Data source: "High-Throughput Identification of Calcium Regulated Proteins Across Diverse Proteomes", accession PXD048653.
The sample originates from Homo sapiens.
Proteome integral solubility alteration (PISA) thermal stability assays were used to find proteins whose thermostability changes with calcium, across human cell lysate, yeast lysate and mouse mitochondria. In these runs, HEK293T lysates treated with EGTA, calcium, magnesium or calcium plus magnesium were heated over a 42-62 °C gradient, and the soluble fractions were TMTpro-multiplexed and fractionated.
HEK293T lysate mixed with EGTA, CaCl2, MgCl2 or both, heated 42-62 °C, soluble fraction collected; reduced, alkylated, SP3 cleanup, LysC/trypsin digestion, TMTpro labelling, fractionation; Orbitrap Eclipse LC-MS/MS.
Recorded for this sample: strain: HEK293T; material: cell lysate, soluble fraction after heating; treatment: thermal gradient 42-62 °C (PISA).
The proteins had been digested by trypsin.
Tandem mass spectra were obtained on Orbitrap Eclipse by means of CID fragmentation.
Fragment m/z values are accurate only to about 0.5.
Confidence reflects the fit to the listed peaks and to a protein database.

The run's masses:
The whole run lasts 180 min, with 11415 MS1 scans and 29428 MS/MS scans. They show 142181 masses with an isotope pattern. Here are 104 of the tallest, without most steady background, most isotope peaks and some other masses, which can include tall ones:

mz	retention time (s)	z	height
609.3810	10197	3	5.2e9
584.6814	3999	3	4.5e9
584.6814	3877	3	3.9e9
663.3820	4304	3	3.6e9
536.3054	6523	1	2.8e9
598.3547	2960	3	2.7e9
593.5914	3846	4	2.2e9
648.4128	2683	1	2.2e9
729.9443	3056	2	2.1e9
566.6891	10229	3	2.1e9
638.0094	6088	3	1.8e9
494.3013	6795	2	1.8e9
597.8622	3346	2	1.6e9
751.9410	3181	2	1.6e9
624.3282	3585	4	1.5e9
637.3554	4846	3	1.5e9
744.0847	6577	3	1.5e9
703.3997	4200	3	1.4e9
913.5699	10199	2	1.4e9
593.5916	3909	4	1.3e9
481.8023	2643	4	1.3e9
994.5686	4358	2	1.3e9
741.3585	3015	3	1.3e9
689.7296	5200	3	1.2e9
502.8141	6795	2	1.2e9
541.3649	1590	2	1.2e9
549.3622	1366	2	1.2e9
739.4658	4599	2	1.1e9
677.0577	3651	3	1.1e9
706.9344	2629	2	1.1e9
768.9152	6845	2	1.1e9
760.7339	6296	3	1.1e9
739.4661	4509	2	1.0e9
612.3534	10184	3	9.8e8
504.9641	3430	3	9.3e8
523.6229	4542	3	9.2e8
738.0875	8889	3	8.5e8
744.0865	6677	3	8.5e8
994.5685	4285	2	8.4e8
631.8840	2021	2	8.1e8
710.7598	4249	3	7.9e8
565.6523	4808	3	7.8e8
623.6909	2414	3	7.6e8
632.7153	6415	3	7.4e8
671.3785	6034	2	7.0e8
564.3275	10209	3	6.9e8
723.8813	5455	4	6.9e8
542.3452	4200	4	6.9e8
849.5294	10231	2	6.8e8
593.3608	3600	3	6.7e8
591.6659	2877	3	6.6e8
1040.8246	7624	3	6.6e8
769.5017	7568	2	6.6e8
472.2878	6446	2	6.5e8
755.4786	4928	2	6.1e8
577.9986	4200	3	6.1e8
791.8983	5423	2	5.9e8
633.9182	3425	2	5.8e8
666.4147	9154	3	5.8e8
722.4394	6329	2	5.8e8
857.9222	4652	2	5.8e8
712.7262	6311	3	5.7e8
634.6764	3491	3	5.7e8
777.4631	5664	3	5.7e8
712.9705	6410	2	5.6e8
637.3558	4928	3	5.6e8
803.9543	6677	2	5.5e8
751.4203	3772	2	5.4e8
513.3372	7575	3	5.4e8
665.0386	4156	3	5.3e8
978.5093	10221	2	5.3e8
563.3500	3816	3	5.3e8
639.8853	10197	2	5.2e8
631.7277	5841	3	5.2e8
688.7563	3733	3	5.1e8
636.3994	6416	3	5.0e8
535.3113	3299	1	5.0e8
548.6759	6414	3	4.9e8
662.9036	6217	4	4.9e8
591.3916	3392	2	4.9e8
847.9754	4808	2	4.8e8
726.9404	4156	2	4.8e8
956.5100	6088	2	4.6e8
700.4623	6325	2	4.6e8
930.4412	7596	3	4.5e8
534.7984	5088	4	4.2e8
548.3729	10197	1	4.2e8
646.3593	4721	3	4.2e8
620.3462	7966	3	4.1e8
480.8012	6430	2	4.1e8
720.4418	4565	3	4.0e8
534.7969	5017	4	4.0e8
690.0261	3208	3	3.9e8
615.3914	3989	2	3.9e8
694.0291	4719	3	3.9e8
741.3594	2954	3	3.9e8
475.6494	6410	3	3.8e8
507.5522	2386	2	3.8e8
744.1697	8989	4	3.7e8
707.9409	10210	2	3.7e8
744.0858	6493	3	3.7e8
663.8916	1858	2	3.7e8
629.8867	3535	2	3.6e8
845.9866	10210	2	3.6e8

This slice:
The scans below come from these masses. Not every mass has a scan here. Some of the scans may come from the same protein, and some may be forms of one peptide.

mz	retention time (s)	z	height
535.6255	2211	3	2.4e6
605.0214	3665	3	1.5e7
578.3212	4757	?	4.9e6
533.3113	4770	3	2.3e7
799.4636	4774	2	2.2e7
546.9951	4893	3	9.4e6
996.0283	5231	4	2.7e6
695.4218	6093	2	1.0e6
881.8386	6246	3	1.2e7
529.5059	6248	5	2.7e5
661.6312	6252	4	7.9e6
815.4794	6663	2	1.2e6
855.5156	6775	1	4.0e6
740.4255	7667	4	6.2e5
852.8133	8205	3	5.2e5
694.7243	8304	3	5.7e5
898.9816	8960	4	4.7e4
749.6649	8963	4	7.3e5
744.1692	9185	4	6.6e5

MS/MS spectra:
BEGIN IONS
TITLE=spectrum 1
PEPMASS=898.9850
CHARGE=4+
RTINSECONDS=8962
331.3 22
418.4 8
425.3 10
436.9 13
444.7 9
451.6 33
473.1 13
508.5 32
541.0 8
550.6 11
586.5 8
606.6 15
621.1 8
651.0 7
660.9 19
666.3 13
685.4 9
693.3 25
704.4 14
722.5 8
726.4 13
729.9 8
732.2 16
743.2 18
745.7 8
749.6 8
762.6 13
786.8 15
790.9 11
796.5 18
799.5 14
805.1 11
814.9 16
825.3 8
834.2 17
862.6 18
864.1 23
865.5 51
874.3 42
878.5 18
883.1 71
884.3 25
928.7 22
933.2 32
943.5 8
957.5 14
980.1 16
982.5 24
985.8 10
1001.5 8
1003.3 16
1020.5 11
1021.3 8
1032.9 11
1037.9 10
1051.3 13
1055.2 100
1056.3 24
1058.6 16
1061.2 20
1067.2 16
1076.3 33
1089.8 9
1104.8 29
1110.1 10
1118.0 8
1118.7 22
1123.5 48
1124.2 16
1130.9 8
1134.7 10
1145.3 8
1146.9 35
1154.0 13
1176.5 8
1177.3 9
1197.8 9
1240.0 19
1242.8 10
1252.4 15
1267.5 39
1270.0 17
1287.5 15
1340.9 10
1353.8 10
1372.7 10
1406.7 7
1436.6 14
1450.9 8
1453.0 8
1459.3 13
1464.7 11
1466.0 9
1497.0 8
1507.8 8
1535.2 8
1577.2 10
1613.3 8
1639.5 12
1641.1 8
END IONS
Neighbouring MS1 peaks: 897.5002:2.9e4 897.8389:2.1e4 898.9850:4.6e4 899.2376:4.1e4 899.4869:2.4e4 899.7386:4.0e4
Proposed sequence: [+304.2071]-LQDAFSSIGQSC[+57.0215]HLDLPQIAVVGGQSAGK[+304.2071] via the M+1 peak
Conf.: speculative
Lower-ranked matches: none found
Protein: Dynamin-2 (DNM2, P50570), if the peptide is right
Ions assigned: 451.6 is y1, 508.5 is y2, 418.4 is b1, 982.5 is b15^2, 1507.8 is b26^2, 1176.5 is y20-18^2, 862.6 is b5-17

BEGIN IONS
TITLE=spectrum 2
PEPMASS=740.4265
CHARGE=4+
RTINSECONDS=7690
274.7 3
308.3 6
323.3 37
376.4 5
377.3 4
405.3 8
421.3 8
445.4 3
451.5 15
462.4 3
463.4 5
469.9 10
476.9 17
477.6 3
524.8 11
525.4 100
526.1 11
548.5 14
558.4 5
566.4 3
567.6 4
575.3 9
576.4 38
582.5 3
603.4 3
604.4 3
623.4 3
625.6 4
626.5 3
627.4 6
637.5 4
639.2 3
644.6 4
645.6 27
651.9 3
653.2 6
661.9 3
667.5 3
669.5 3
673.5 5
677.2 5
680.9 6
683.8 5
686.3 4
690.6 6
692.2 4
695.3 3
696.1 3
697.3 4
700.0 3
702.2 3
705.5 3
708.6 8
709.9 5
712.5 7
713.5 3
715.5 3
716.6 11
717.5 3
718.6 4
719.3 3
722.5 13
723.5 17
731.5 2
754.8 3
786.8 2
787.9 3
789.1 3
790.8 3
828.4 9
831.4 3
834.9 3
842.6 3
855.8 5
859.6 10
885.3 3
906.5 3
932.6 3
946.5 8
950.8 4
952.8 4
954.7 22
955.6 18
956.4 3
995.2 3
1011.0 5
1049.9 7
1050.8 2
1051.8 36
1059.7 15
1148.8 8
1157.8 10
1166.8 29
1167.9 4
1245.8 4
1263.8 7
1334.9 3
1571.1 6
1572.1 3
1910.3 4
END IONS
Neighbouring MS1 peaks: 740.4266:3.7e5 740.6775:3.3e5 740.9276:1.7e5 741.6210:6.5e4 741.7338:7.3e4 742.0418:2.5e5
Proposed sequence: [+304.2071]-ASLPAPPLPGVNSSSETPPPLPPK[+304.2071]
Conf.: firm
Lower-ranked matches: none found
Protein: WAS/WASL-interacting protein family member 3 (WIPF3, A6NGB9)
Ions assigned: 451.5 is y1, 548.5 is y2, 645.6 is y3, 323.3 is y3^2, 855.8 is y5, 952.8 is y6, 476.9 is y6^2, 1049.9 is y7, 525.4 is y7^2, 828.4 is y13^2, 954.7 is y16^2, 1059.7 is y18^2, 376.4 is b1, 463.4 is b2, 576.4 is b3, 673.5 is b4, 421.3 is b6^2, 469.9 is b7^2, 1051.8 is b8, 1148.8 is b9, 1910.3 is b17, 1157.8 is b21^2, 445.4 is b2-18, 995.2 is b18-18^2, 716.6 is a5

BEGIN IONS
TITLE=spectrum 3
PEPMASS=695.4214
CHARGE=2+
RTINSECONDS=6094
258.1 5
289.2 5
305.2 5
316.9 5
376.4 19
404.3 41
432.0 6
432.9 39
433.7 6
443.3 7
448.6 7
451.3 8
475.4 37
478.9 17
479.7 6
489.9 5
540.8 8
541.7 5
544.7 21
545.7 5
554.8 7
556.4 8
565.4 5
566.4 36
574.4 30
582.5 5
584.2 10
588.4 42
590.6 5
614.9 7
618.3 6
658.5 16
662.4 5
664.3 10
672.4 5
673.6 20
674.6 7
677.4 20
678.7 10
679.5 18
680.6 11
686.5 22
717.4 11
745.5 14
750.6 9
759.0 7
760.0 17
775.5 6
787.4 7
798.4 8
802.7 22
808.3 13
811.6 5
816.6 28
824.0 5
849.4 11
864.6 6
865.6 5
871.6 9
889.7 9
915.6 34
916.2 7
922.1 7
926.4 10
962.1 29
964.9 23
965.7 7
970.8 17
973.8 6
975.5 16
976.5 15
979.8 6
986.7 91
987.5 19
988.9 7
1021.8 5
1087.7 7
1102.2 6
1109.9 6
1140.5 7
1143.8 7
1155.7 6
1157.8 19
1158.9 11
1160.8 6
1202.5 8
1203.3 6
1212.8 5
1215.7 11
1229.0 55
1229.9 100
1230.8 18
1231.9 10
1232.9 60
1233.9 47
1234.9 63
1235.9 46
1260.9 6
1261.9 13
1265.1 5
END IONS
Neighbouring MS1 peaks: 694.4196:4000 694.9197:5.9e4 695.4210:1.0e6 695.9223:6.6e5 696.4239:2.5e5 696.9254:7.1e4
Proposed sequence: [+304.2071]-VAVVESVIGGR
Conf.: firm
Lower-ranked matches: none found
Protein: MBT domain-containing protein 1 (MBTD1, Q05BQ5)
Ions assigned: 289.2 is y3, 588.4 is y6, 717.4 is y7, 816.6 is y8, 915.6 is y9, 986.7 is y10, 404.3 is b1, 475.4 is b2, 574.4 is b3, 673.6 is b4, 802.7 is b5, 889.7 is b6, 1215.7 is b10, 556.4 is b3-18, 871.6 is b6-18, 970.8 is b7-18, 376.4 is a1, 686.5 is precursor-18^2, 674.6 is b4 isotope

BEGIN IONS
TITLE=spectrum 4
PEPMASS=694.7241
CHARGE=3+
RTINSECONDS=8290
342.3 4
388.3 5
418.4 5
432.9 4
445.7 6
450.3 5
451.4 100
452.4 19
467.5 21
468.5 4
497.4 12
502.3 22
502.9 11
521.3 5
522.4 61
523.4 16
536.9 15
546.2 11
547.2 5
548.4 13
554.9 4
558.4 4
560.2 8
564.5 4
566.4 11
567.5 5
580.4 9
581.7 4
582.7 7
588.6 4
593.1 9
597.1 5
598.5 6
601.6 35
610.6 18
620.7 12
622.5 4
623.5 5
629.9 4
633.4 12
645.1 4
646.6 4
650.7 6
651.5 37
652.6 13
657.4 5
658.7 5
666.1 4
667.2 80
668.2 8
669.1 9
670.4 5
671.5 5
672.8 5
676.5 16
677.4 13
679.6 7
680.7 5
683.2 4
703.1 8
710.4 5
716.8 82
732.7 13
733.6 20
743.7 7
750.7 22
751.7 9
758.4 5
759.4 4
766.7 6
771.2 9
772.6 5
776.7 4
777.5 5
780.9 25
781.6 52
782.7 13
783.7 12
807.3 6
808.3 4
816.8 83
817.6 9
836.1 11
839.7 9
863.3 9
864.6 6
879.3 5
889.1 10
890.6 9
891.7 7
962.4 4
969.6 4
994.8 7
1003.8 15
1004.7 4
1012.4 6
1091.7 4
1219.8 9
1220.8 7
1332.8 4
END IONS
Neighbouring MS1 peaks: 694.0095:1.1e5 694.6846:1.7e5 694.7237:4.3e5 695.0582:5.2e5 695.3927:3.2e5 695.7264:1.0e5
Proposed sequence: [+42.0106]-M[+15.9949]NYVGQLAGQVIVTVK[+304.2071]
Conf.: firm
Lower-ranked matches: none found
Protein: Phosphatidate phosphatase LPIN2 (LPIN2, Q92539)
Ions assigned: 451.4 is y1, 651.5 is y3, 750.7 is y4, 546.2 is y7^2, 467.5 is b3, 566.4 is b4, 623.5 is b5, 864.6 is b7, 1219.8 is b11, 1332.8 is b12, 716.8 is b13^2, 816.8 is b15^2, 732.7 is y4-18, 548.4 is b4-18, 733.6 is y4-17 or b6-18, 452.4 is y1 isotope, 567.5 is b4 isotope, 652.6 is y3 isotope, 751.7 is y4 isotope, 1220.8 is b11 isotope

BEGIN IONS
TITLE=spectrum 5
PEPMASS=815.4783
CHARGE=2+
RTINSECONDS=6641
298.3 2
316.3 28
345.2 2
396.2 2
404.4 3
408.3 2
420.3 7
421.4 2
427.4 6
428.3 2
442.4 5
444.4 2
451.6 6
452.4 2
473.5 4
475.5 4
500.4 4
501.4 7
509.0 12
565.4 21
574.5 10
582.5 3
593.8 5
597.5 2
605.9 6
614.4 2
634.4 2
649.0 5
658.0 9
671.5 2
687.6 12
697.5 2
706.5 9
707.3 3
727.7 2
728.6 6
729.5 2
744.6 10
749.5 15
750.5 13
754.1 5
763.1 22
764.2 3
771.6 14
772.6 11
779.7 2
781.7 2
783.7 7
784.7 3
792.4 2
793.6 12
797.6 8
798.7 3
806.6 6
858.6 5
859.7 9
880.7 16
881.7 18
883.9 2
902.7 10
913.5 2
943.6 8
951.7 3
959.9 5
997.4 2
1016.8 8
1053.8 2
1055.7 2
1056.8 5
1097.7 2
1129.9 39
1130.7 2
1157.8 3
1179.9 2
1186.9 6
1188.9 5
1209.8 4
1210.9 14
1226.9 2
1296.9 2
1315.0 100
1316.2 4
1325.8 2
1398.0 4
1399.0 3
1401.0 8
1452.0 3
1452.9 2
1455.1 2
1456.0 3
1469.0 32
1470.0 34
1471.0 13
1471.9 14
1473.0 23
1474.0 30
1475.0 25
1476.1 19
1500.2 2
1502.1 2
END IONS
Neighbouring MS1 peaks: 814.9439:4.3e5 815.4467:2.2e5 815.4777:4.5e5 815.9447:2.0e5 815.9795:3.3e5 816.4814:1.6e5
Proposed sequence: [+304.2071]-VAVLGASGGIGQPLS
Conf.: firm
Lower-ranked matches: none found
Protein: Malate dehydrogenase, mitochondrial (MDH2, P40926)
Ions assigned: 316.3 is y3, 444.4 is y4, 501.4 is y5, 614.4 is y6, 671.5 is y7, 728.6 is y8, 943.6 is y11, 1056.8 is y12, 1226.9 is y14, 404.4 is b1, 475.5 is b2, 574.5 is b3, 687.6 is b4, 744.6 is b5, 902.7 is b7, 1016.8 is b9, 1129.9 is b10, 1186.9 is b11, 1315.0 is b12, 298.3 is y3-18, 427.4 is y4-17, 597.5 is y6-17, 1209.8 is y14-17, 797.6 is b6-18, 1296.9 is b12-18, 806.6 is precursor-18^2, 428.3 is y4-17 isotope, 729.5 is y8 isotope, 798.7 is b6-18 isotope, 1130.7 is b10 isotope, 1316.2 is b12 isotope

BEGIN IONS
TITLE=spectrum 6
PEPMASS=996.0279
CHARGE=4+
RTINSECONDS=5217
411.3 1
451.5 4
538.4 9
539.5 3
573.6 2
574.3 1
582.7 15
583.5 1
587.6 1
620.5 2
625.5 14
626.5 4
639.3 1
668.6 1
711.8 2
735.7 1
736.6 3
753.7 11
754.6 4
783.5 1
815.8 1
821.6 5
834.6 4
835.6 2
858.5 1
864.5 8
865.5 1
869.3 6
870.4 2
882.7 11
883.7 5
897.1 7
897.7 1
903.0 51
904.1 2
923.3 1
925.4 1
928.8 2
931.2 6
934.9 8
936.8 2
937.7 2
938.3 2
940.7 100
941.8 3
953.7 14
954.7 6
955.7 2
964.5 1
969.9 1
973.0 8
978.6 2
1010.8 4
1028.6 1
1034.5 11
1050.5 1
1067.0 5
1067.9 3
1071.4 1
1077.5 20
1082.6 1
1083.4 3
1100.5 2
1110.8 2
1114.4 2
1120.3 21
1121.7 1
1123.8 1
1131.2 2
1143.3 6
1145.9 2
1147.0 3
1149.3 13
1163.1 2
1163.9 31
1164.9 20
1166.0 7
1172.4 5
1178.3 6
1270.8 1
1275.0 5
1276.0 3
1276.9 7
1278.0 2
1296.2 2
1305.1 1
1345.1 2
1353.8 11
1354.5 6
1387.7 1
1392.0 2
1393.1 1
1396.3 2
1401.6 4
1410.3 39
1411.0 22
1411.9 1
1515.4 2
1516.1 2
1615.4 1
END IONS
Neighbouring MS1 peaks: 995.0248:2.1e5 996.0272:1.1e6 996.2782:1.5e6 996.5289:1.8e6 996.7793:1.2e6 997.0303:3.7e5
Proposed sequence: [+304.2071]-LSDVDANTAIK[+304.2071]HEEQSNEDIPIAEQSSK[+304.2071]
Conf.: firm
Lower-ranked matches: none found
Protein: TP53-binding protein 1 (TP53BP1, Q12888)
Ions assigned: 451.5 is y1, 538.4 is y2, 625.5 is y3, 753.7 is y4, 882.7 is y5, 953.7 is y6, 1163.9 is y8, 582.7 is y8^2, 1276.9 is y9, 834.6 is b5, 869.3 is b11^2, 937.7 is b12^2, 973.0 is b21^3, 736.6 is y4-17, 539.5 is y2 isotope, 626.5 is y3 isotope, 754.6 is y4 isotope, 835.6 is b5 isotope, 883.7 is y5 isotope, 954.7 is y6 isotope, 1164.9 is y8 isotope, 1278.0 is y9 isotope

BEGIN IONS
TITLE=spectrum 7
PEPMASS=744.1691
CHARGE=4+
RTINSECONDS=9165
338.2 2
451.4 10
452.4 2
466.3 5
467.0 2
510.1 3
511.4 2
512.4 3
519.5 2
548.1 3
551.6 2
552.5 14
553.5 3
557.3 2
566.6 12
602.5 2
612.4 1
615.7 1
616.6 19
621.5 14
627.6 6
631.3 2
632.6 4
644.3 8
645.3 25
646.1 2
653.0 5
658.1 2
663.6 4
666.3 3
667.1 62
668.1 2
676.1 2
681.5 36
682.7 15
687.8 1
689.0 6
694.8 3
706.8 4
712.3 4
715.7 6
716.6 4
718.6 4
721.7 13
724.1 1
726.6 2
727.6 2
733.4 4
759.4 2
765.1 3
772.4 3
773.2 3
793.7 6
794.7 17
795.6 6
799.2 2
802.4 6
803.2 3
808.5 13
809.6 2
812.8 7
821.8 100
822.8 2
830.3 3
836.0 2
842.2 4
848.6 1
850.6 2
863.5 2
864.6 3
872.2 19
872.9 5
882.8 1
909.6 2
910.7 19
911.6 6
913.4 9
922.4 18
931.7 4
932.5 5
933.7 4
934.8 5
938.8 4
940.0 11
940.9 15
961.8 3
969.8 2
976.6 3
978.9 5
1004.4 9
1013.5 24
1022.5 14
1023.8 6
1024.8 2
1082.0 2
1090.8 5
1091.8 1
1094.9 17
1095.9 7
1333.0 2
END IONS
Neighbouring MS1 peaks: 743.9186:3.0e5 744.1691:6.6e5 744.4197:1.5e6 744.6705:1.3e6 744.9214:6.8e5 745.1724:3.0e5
Proposed sequence: [+304.2071]-LTLYDIAHTPGVAADLSHIETK[+304.2071]
Conf.: firm
Lower-ranked matches: none found
Protein: Malate dehydrogenase, mitochondrial (MDH2, P40926)
Ions assigned: 451.4 is y1, 552.5 is y2, 681.5 is y3, 794.7 is y4, 931.7 is y5, 566.6 is y7^2, 773.2 is y12^2, 821.8 is y13^2, 872.2 is y14^2, 940.9 is y15^2, 519.5 is b2, 632.6 is b3, 910.7 is b5, 1023.8 is b6, 1094.9 is b7, 616.6 is b8^2, 667.1 is b9^2, 793.7 is b12^2, 864.6 is b14^2, 922.4 is b15^2, 1022.5 is b17^2, 808.5 is b20^3, 663.6 is y3-18, 913.4 is b15-18^2, 452.4 is y1 isotope, 553.5 is y2 isotope, 911.6 is b5 isotope, 1024.8 is b6 isotope, 1095.9 is b7 isotope

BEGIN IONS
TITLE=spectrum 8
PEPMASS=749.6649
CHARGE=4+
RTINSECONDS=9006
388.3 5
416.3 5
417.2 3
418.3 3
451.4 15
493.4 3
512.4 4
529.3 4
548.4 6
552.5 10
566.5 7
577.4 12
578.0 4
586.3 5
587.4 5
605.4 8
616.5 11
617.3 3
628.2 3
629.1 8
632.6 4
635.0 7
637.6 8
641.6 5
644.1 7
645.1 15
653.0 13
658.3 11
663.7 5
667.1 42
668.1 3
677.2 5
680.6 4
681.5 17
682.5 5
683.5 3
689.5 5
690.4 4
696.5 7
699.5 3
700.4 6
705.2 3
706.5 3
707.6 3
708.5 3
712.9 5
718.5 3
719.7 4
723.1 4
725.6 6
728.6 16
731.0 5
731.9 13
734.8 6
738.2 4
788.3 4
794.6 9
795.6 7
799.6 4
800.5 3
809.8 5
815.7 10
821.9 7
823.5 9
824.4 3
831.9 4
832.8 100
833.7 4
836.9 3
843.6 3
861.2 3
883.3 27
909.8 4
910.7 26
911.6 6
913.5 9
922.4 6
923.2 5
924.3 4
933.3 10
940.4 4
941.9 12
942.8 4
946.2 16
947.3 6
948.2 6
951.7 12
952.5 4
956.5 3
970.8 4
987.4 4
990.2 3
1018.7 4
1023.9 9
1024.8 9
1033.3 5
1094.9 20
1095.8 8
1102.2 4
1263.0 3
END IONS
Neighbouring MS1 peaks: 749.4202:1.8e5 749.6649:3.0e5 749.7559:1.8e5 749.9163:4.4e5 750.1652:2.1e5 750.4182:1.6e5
Against scan 7, this peptide measures about 21.98 Da heavier. The peaks in common include scan 7's b6, b7, b8^2, b9^2, y1, y2, y3 and y4. Moved by the same mass, divided by the ion's charge: that scan's b15^2 to 933.3, b20^3 to 815.7, y13^2 to 832.8, y14^2 to 883.3, y15^2 to 951.7.
Proposed sequence: [+304.2071]-LTLYDIAHTPGVAADLSHIETK[+304.2071] with a sodium ion in place of a proton (+21.982 Da) (unlocalised)
Conf.: good
Lower-ranked matches: none found
Protein: Malate dehydrogenase, mitochondrial (MDH2, P40926)
Ions assigned: 451.4 is y1, 552.5 is y2, 681.5 is y3, 794.6 is y4, 1018.7 is y6, 832.8 is y13^2, 883.3 is y14^2, 951.7 is y15^2, 632.6 is b3, 910.7 is b5, 1023.9 is b6, 1094.9 is b7, 616.5 is b8^2, 667.1 is b9^2, 933.3 is b15^2, 815.7 is b20^3, 682.5 is y3 isotope, 911.6 is b5 isotope, 1095.8 is b7 isotope

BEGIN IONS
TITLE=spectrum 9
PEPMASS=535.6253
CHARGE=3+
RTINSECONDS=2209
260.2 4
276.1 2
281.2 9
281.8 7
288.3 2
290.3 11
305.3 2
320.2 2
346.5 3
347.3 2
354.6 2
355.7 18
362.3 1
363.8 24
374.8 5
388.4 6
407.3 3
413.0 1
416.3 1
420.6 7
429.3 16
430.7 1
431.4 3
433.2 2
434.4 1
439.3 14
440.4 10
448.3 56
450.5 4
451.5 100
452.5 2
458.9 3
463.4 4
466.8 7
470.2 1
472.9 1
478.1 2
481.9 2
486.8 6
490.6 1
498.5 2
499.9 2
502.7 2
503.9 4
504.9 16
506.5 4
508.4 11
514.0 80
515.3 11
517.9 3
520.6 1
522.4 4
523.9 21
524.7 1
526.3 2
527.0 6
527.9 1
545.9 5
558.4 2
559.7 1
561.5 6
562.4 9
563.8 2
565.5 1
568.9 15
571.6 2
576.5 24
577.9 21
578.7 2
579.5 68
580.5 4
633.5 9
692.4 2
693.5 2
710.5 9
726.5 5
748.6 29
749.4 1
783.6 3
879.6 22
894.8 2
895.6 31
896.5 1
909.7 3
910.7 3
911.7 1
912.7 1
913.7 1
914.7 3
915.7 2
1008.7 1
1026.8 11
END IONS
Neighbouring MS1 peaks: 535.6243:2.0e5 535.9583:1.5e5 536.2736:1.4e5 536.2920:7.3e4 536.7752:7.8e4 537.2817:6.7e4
Proposed sequence: [+304.2071]-GTIGDM[+15.9949]MQK[+304.2071]
Conf.: good
Lower-ranked matches: none found
Protein: CUE domain-containing protein 2 (CUEDC2, Q9H467)
Ions assigned: 451.5 is y1, 579.5 is y2, 290.3 is y2^2, 710.5 is y3, 429.3 is y4^2, 486.8 is y5^2, 515.3 is y6^2, 463.4 is b2, 576.5 is b3, 633.5 is b4, 748.6 is b5, 374.8 is b5^2, 895.6 is b6, 448.3 is b6^2, 514.0 is b7^2, 577.9 is b8^2, 561.5 is y2-18, 562.4 is y2-17, 693.5 is y3-17, 439.3 is b6-18^2, 504.9 is b7-18^2, 568.9 is b8-18^2, 452.5 is y1 isotope, 580.5 is y2 isotope, 749.4 is b5 isotope, 896.5 is b6 isotope

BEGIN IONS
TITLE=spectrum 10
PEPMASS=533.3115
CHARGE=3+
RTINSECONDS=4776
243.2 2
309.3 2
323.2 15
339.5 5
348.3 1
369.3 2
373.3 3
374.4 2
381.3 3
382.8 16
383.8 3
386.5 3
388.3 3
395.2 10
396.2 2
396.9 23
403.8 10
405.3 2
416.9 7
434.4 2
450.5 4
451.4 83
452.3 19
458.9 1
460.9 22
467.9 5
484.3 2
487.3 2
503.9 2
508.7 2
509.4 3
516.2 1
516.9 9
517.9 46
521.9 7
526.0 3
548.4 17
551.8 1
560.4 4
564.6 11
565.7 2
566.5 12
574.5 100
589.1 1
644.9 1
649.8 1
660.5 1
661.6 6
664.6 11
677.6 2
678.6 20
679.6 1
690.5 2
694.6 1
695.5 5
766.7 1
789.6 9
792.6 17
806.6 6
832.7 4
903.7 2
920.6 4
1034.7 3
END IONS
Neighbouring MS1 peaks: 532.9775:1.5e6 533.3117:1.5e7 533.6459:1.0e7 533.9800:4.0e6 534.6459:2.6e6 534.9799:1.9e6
Proposed sequence: [+304.2071]-ENPFQNLK[+304.2071]
Conf.: firm
Lower-ranked matches: none found
Protein: TP53-binding protein 1 (TP53BP1, Q12888)
Ions assigned: 451.4 is y1, 564.6 is y2, 678.6 is y3, 806.6 is y4, 403.8 is y4^2, 526.0 is y6^2, 548.4 is b2, 792.6 is b4, 396.9 is b4^2, 920.6 is b5, 460.9 is b5^2, 1034.7 is b6, 517.9 is b6^2, 574.5 is b7^2, 661.6 is y3-17, 789.6 is y4-17, 452.3 is y1 isotope, 565.7 is y2 isotope, 679.6 is y3 isotope

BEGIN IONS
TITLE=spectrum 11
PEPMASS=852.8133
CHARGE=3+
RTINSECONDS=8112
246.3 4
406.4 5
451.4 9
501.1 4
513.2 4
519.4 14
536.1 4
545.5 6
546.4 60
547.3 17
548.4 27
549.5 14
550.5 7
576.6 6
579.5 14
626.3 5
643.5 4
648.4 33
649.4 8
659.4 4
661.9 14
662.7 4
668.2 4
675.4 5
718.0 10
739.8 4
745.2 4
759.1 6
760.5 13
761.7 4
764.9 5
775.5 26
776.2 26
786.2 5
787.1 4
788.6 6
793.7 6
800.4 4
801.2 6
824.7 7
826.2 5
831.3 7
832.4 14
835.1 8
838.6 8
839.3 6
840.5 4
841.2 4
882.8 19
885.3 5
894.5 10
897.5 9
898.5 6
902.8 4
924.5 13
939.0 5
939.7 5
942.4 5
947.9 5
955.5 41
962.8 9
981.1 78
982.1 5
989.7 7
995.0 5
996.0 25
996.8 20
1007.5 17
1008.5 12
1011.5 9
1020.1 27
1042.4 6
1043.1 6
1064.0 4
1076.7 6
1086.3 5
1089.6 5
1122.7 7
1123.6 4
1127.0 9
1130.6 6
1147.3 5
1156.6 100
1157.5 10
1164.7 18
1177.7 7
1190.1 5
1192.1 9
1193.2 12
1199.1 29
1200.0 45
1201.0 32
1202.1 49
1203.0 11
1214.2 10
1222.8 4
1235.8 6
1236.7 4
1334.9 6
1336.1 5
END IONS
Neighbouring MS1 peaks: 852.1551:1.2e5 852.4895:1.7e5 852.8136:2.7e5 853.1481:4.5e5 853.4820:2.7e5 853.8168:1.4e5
Proposed sequence: [+304.2071]-TIGVITK[+304.2071]LDLMDEGTDAR
Conf.: firm
Lower-ranked matches: none found
Protein: Dynamin-2 (DNM2, P50570) (or a close relative)
Ions assigned: 246.3 is y2, 648.4 is y6, 894.5 is y8, 1007.5 is y9, 885.3 is y13^2, 406.4 is b1, 576.6 is b3, 675.4 is b4, 788.6 is b5, 661.9 is b7^2, 775.5 is b9^2, 832.4 is b10^2, 897.5 is b11^2, 955.5 is b12^2, 1156.6 is b16^2, 1192.1 is b17^2, 548.4 is a3, 519.4 is y5 or b2, 718.0 is y17^3 or b8^2, 649.4 is y6 isotope, 1008.5 is y9 isotope

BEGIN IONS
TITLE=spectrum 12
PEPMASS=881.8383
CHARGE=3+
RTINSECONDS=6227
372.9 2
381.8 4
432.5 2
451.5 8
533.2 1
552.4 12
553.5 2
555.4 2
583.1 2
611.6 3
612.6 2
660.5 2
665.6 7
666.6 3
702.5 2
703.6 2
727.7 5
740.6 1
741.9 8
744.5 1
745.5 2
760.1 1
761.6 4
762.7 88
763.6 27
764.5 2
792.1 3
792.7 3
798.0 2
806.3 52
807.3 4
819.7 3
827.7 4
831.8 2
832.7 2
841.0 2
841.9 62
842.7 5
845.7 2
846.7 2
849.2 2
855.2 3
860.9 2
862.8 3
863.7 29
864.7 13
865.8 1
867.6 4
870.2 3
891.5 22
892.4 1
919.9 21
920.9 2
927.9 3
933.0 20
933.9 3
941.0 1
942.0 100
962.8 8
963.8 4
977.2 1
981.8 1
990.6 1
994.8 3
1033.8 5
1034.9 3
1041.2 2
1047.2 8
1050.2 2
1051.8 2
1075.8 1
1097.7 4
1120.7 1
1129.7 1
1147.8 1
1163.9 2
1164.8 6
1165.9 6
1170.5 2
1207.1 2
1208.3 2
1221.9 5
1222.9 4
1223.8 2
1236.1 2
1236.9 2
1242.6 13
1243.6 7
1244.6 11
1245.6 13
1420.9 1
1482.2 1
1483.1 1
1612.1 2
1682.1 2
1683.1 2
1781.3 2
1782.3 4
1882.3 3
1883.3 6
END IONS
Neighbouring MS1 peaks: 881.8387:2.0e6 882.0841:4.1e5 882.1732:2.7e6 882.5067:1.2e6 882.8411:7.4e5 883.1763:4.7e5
Proposed sequence: [+304.2071]-LREQYGLGPYEAVTPLTK[+304.2071]
Conf.: firm
Lower-ranked matches: none found
Protein: TP53-binding protein 1 (TP53BP1, Q12888)
Ions assigned: 451.5 is y1, 552.4 is y2, 665.6 is y3, 762.7 is y4, 863.7 is y5, 432.5 is y5^2, 962.8 is y6, 1033.8 is y7, 994.8 is b5, 1051.8 is b6, 1164.8 is b7, 1221.9 is b8, 611.6 is b8^2, 741.9 is b10^2, 806.3 is b11^2, 841.9 is b12^2, 891.5 is b13^2, 1882.3 is b14, 845.7 is y5-18, 832.7 is b12-18^2, 933.0 is b14-18^2 or b14-17^2, 553.5 is y2 isotope, 666.6 is y3 isotope, 763.6 is y4 isotope, 864.7 is y5 isotope, 963.8 is y6 isotope, 1034.9 is y7 isotope, 1222.9 is b8 isotope

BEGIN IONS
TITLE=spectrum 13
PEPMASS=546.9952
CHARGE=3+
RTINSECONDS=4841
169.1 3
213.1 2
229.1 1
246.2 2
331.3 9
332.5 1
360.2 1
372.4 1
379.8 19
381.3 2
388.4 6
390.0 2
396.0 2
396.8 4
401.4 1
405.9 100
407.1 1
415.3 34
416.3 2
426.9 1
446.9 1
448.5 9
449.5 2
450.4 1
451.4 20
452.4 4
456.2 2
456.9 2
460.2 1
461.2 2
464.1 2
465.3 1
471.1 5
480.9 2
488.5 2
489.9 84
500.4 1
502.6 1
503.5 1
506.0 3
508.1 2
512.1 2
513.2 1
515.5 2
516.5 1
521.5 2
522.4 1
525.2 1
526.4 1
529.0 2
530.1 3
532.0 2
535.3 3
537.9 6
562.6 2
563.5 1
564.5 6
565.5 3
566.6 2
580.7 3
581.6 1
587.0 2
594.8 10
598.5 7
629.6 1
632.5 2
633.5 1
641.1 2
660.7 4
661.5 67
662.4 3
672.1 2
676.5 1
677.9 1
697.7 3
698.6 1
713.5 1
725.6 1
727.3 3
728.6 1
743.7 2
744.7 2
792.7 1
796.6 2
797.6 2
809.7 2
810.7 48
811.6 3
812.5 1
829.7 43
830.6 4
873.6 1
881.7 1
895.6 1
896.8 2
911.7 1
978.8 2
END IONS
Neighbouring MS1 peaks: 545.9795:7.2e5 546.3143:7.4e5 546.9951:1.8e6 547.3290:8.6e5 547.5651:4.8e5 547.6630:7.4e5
Proposed sequence: not identified

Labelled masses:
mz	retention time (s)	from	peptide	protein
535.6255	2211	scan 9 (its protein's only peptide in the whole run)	[+304.2071]-GTIGDM[+15.9949]MQK[+304.2071]	CUEDC2 (rests on one peptide)
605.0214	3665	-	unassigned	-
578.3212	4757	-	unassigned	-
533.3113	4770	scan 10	[+304.2071]-ENPFQNLK[+304.2071]	TP53BP1
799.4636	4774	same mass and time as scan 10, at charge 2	[+304.2071]-ENPFQNLK[+304.2071]	TP53BP1
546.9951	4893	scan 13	unassigned	-
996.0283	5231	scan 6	[+304.2071]-LSDVDANTAIK[+304.2071]HEEQSNEDIPIAEQSSK[+304.2071]	TP53BP1
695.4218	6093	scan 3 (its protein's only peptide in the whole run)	[+304.2071]-VAVVESVIGGR	MBTD1 (rests on one peptide)
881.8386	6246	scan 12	[+304.2071]-LREQYGLGPYEAVTPLTK[+304.2071]	TP53BP1
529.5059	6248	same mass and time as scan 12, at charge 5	[+304.2071]-LREQYGLGPYEAVTPLTK[+304.2071]	TP53BP1
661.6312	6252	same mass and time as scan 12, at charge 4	[+304.2071]-LREQYGLGPYEAVTPLTK[+304.2071]	TP53BP1
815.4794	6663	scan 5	[+304.2071]-VAVLGASGGIGQPLS	MDH2
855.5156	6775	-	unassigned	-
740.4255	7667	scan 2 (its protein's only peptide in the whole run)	[+304.2071]-ASLPAPPLPGVNSSSETPPPLPPK[+304.2071]	WIPF3 (rests on one peptide)
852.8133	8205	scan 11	[+304.2071]-TIGVITK[+304.2071]LDLMDEGTDAR	DNM2 (or a close relative)
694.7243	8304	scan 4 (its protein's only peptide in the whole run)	[+42.0106]-M[+15.9949]NYVGQLAGQVIVTVK[+304.2071]	LPIN2 (rests on one peptide)
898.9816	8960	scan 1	[+304.2071]-LQDAFSSIGQSC[+57.0215]HLDLPQIAVVGGQSAGK[+304.2071] via the M+1 peak (only a guess)	DNM2, if the peptide is right
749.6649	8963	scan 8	[+304.2071]-LTLYDIAHTPGVAADLSHIETK[+304.2071] plus a sodium ion in place of a proton (+21.982 Da), site not determined	MDH2
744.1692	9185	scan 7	[+304.2071]-LTLYDIAHTPGVAADLSHIETK[+304.2071]	MDH2

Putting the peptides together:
- Scans 5, 7 and 8: 2 peptides of Malate dehydrogenase, mitochondrial (MDH2, P40926). These scans cover residues 27-41 and 53-74 of its 338 residues.
- Scans 6, 10 and 12: 3 peptides of TP53-binding protein 1 (TP53BP1, Q12888). These scans cover residues 207-234, 1596-1613 and 1866-1873 of its 1972 residues.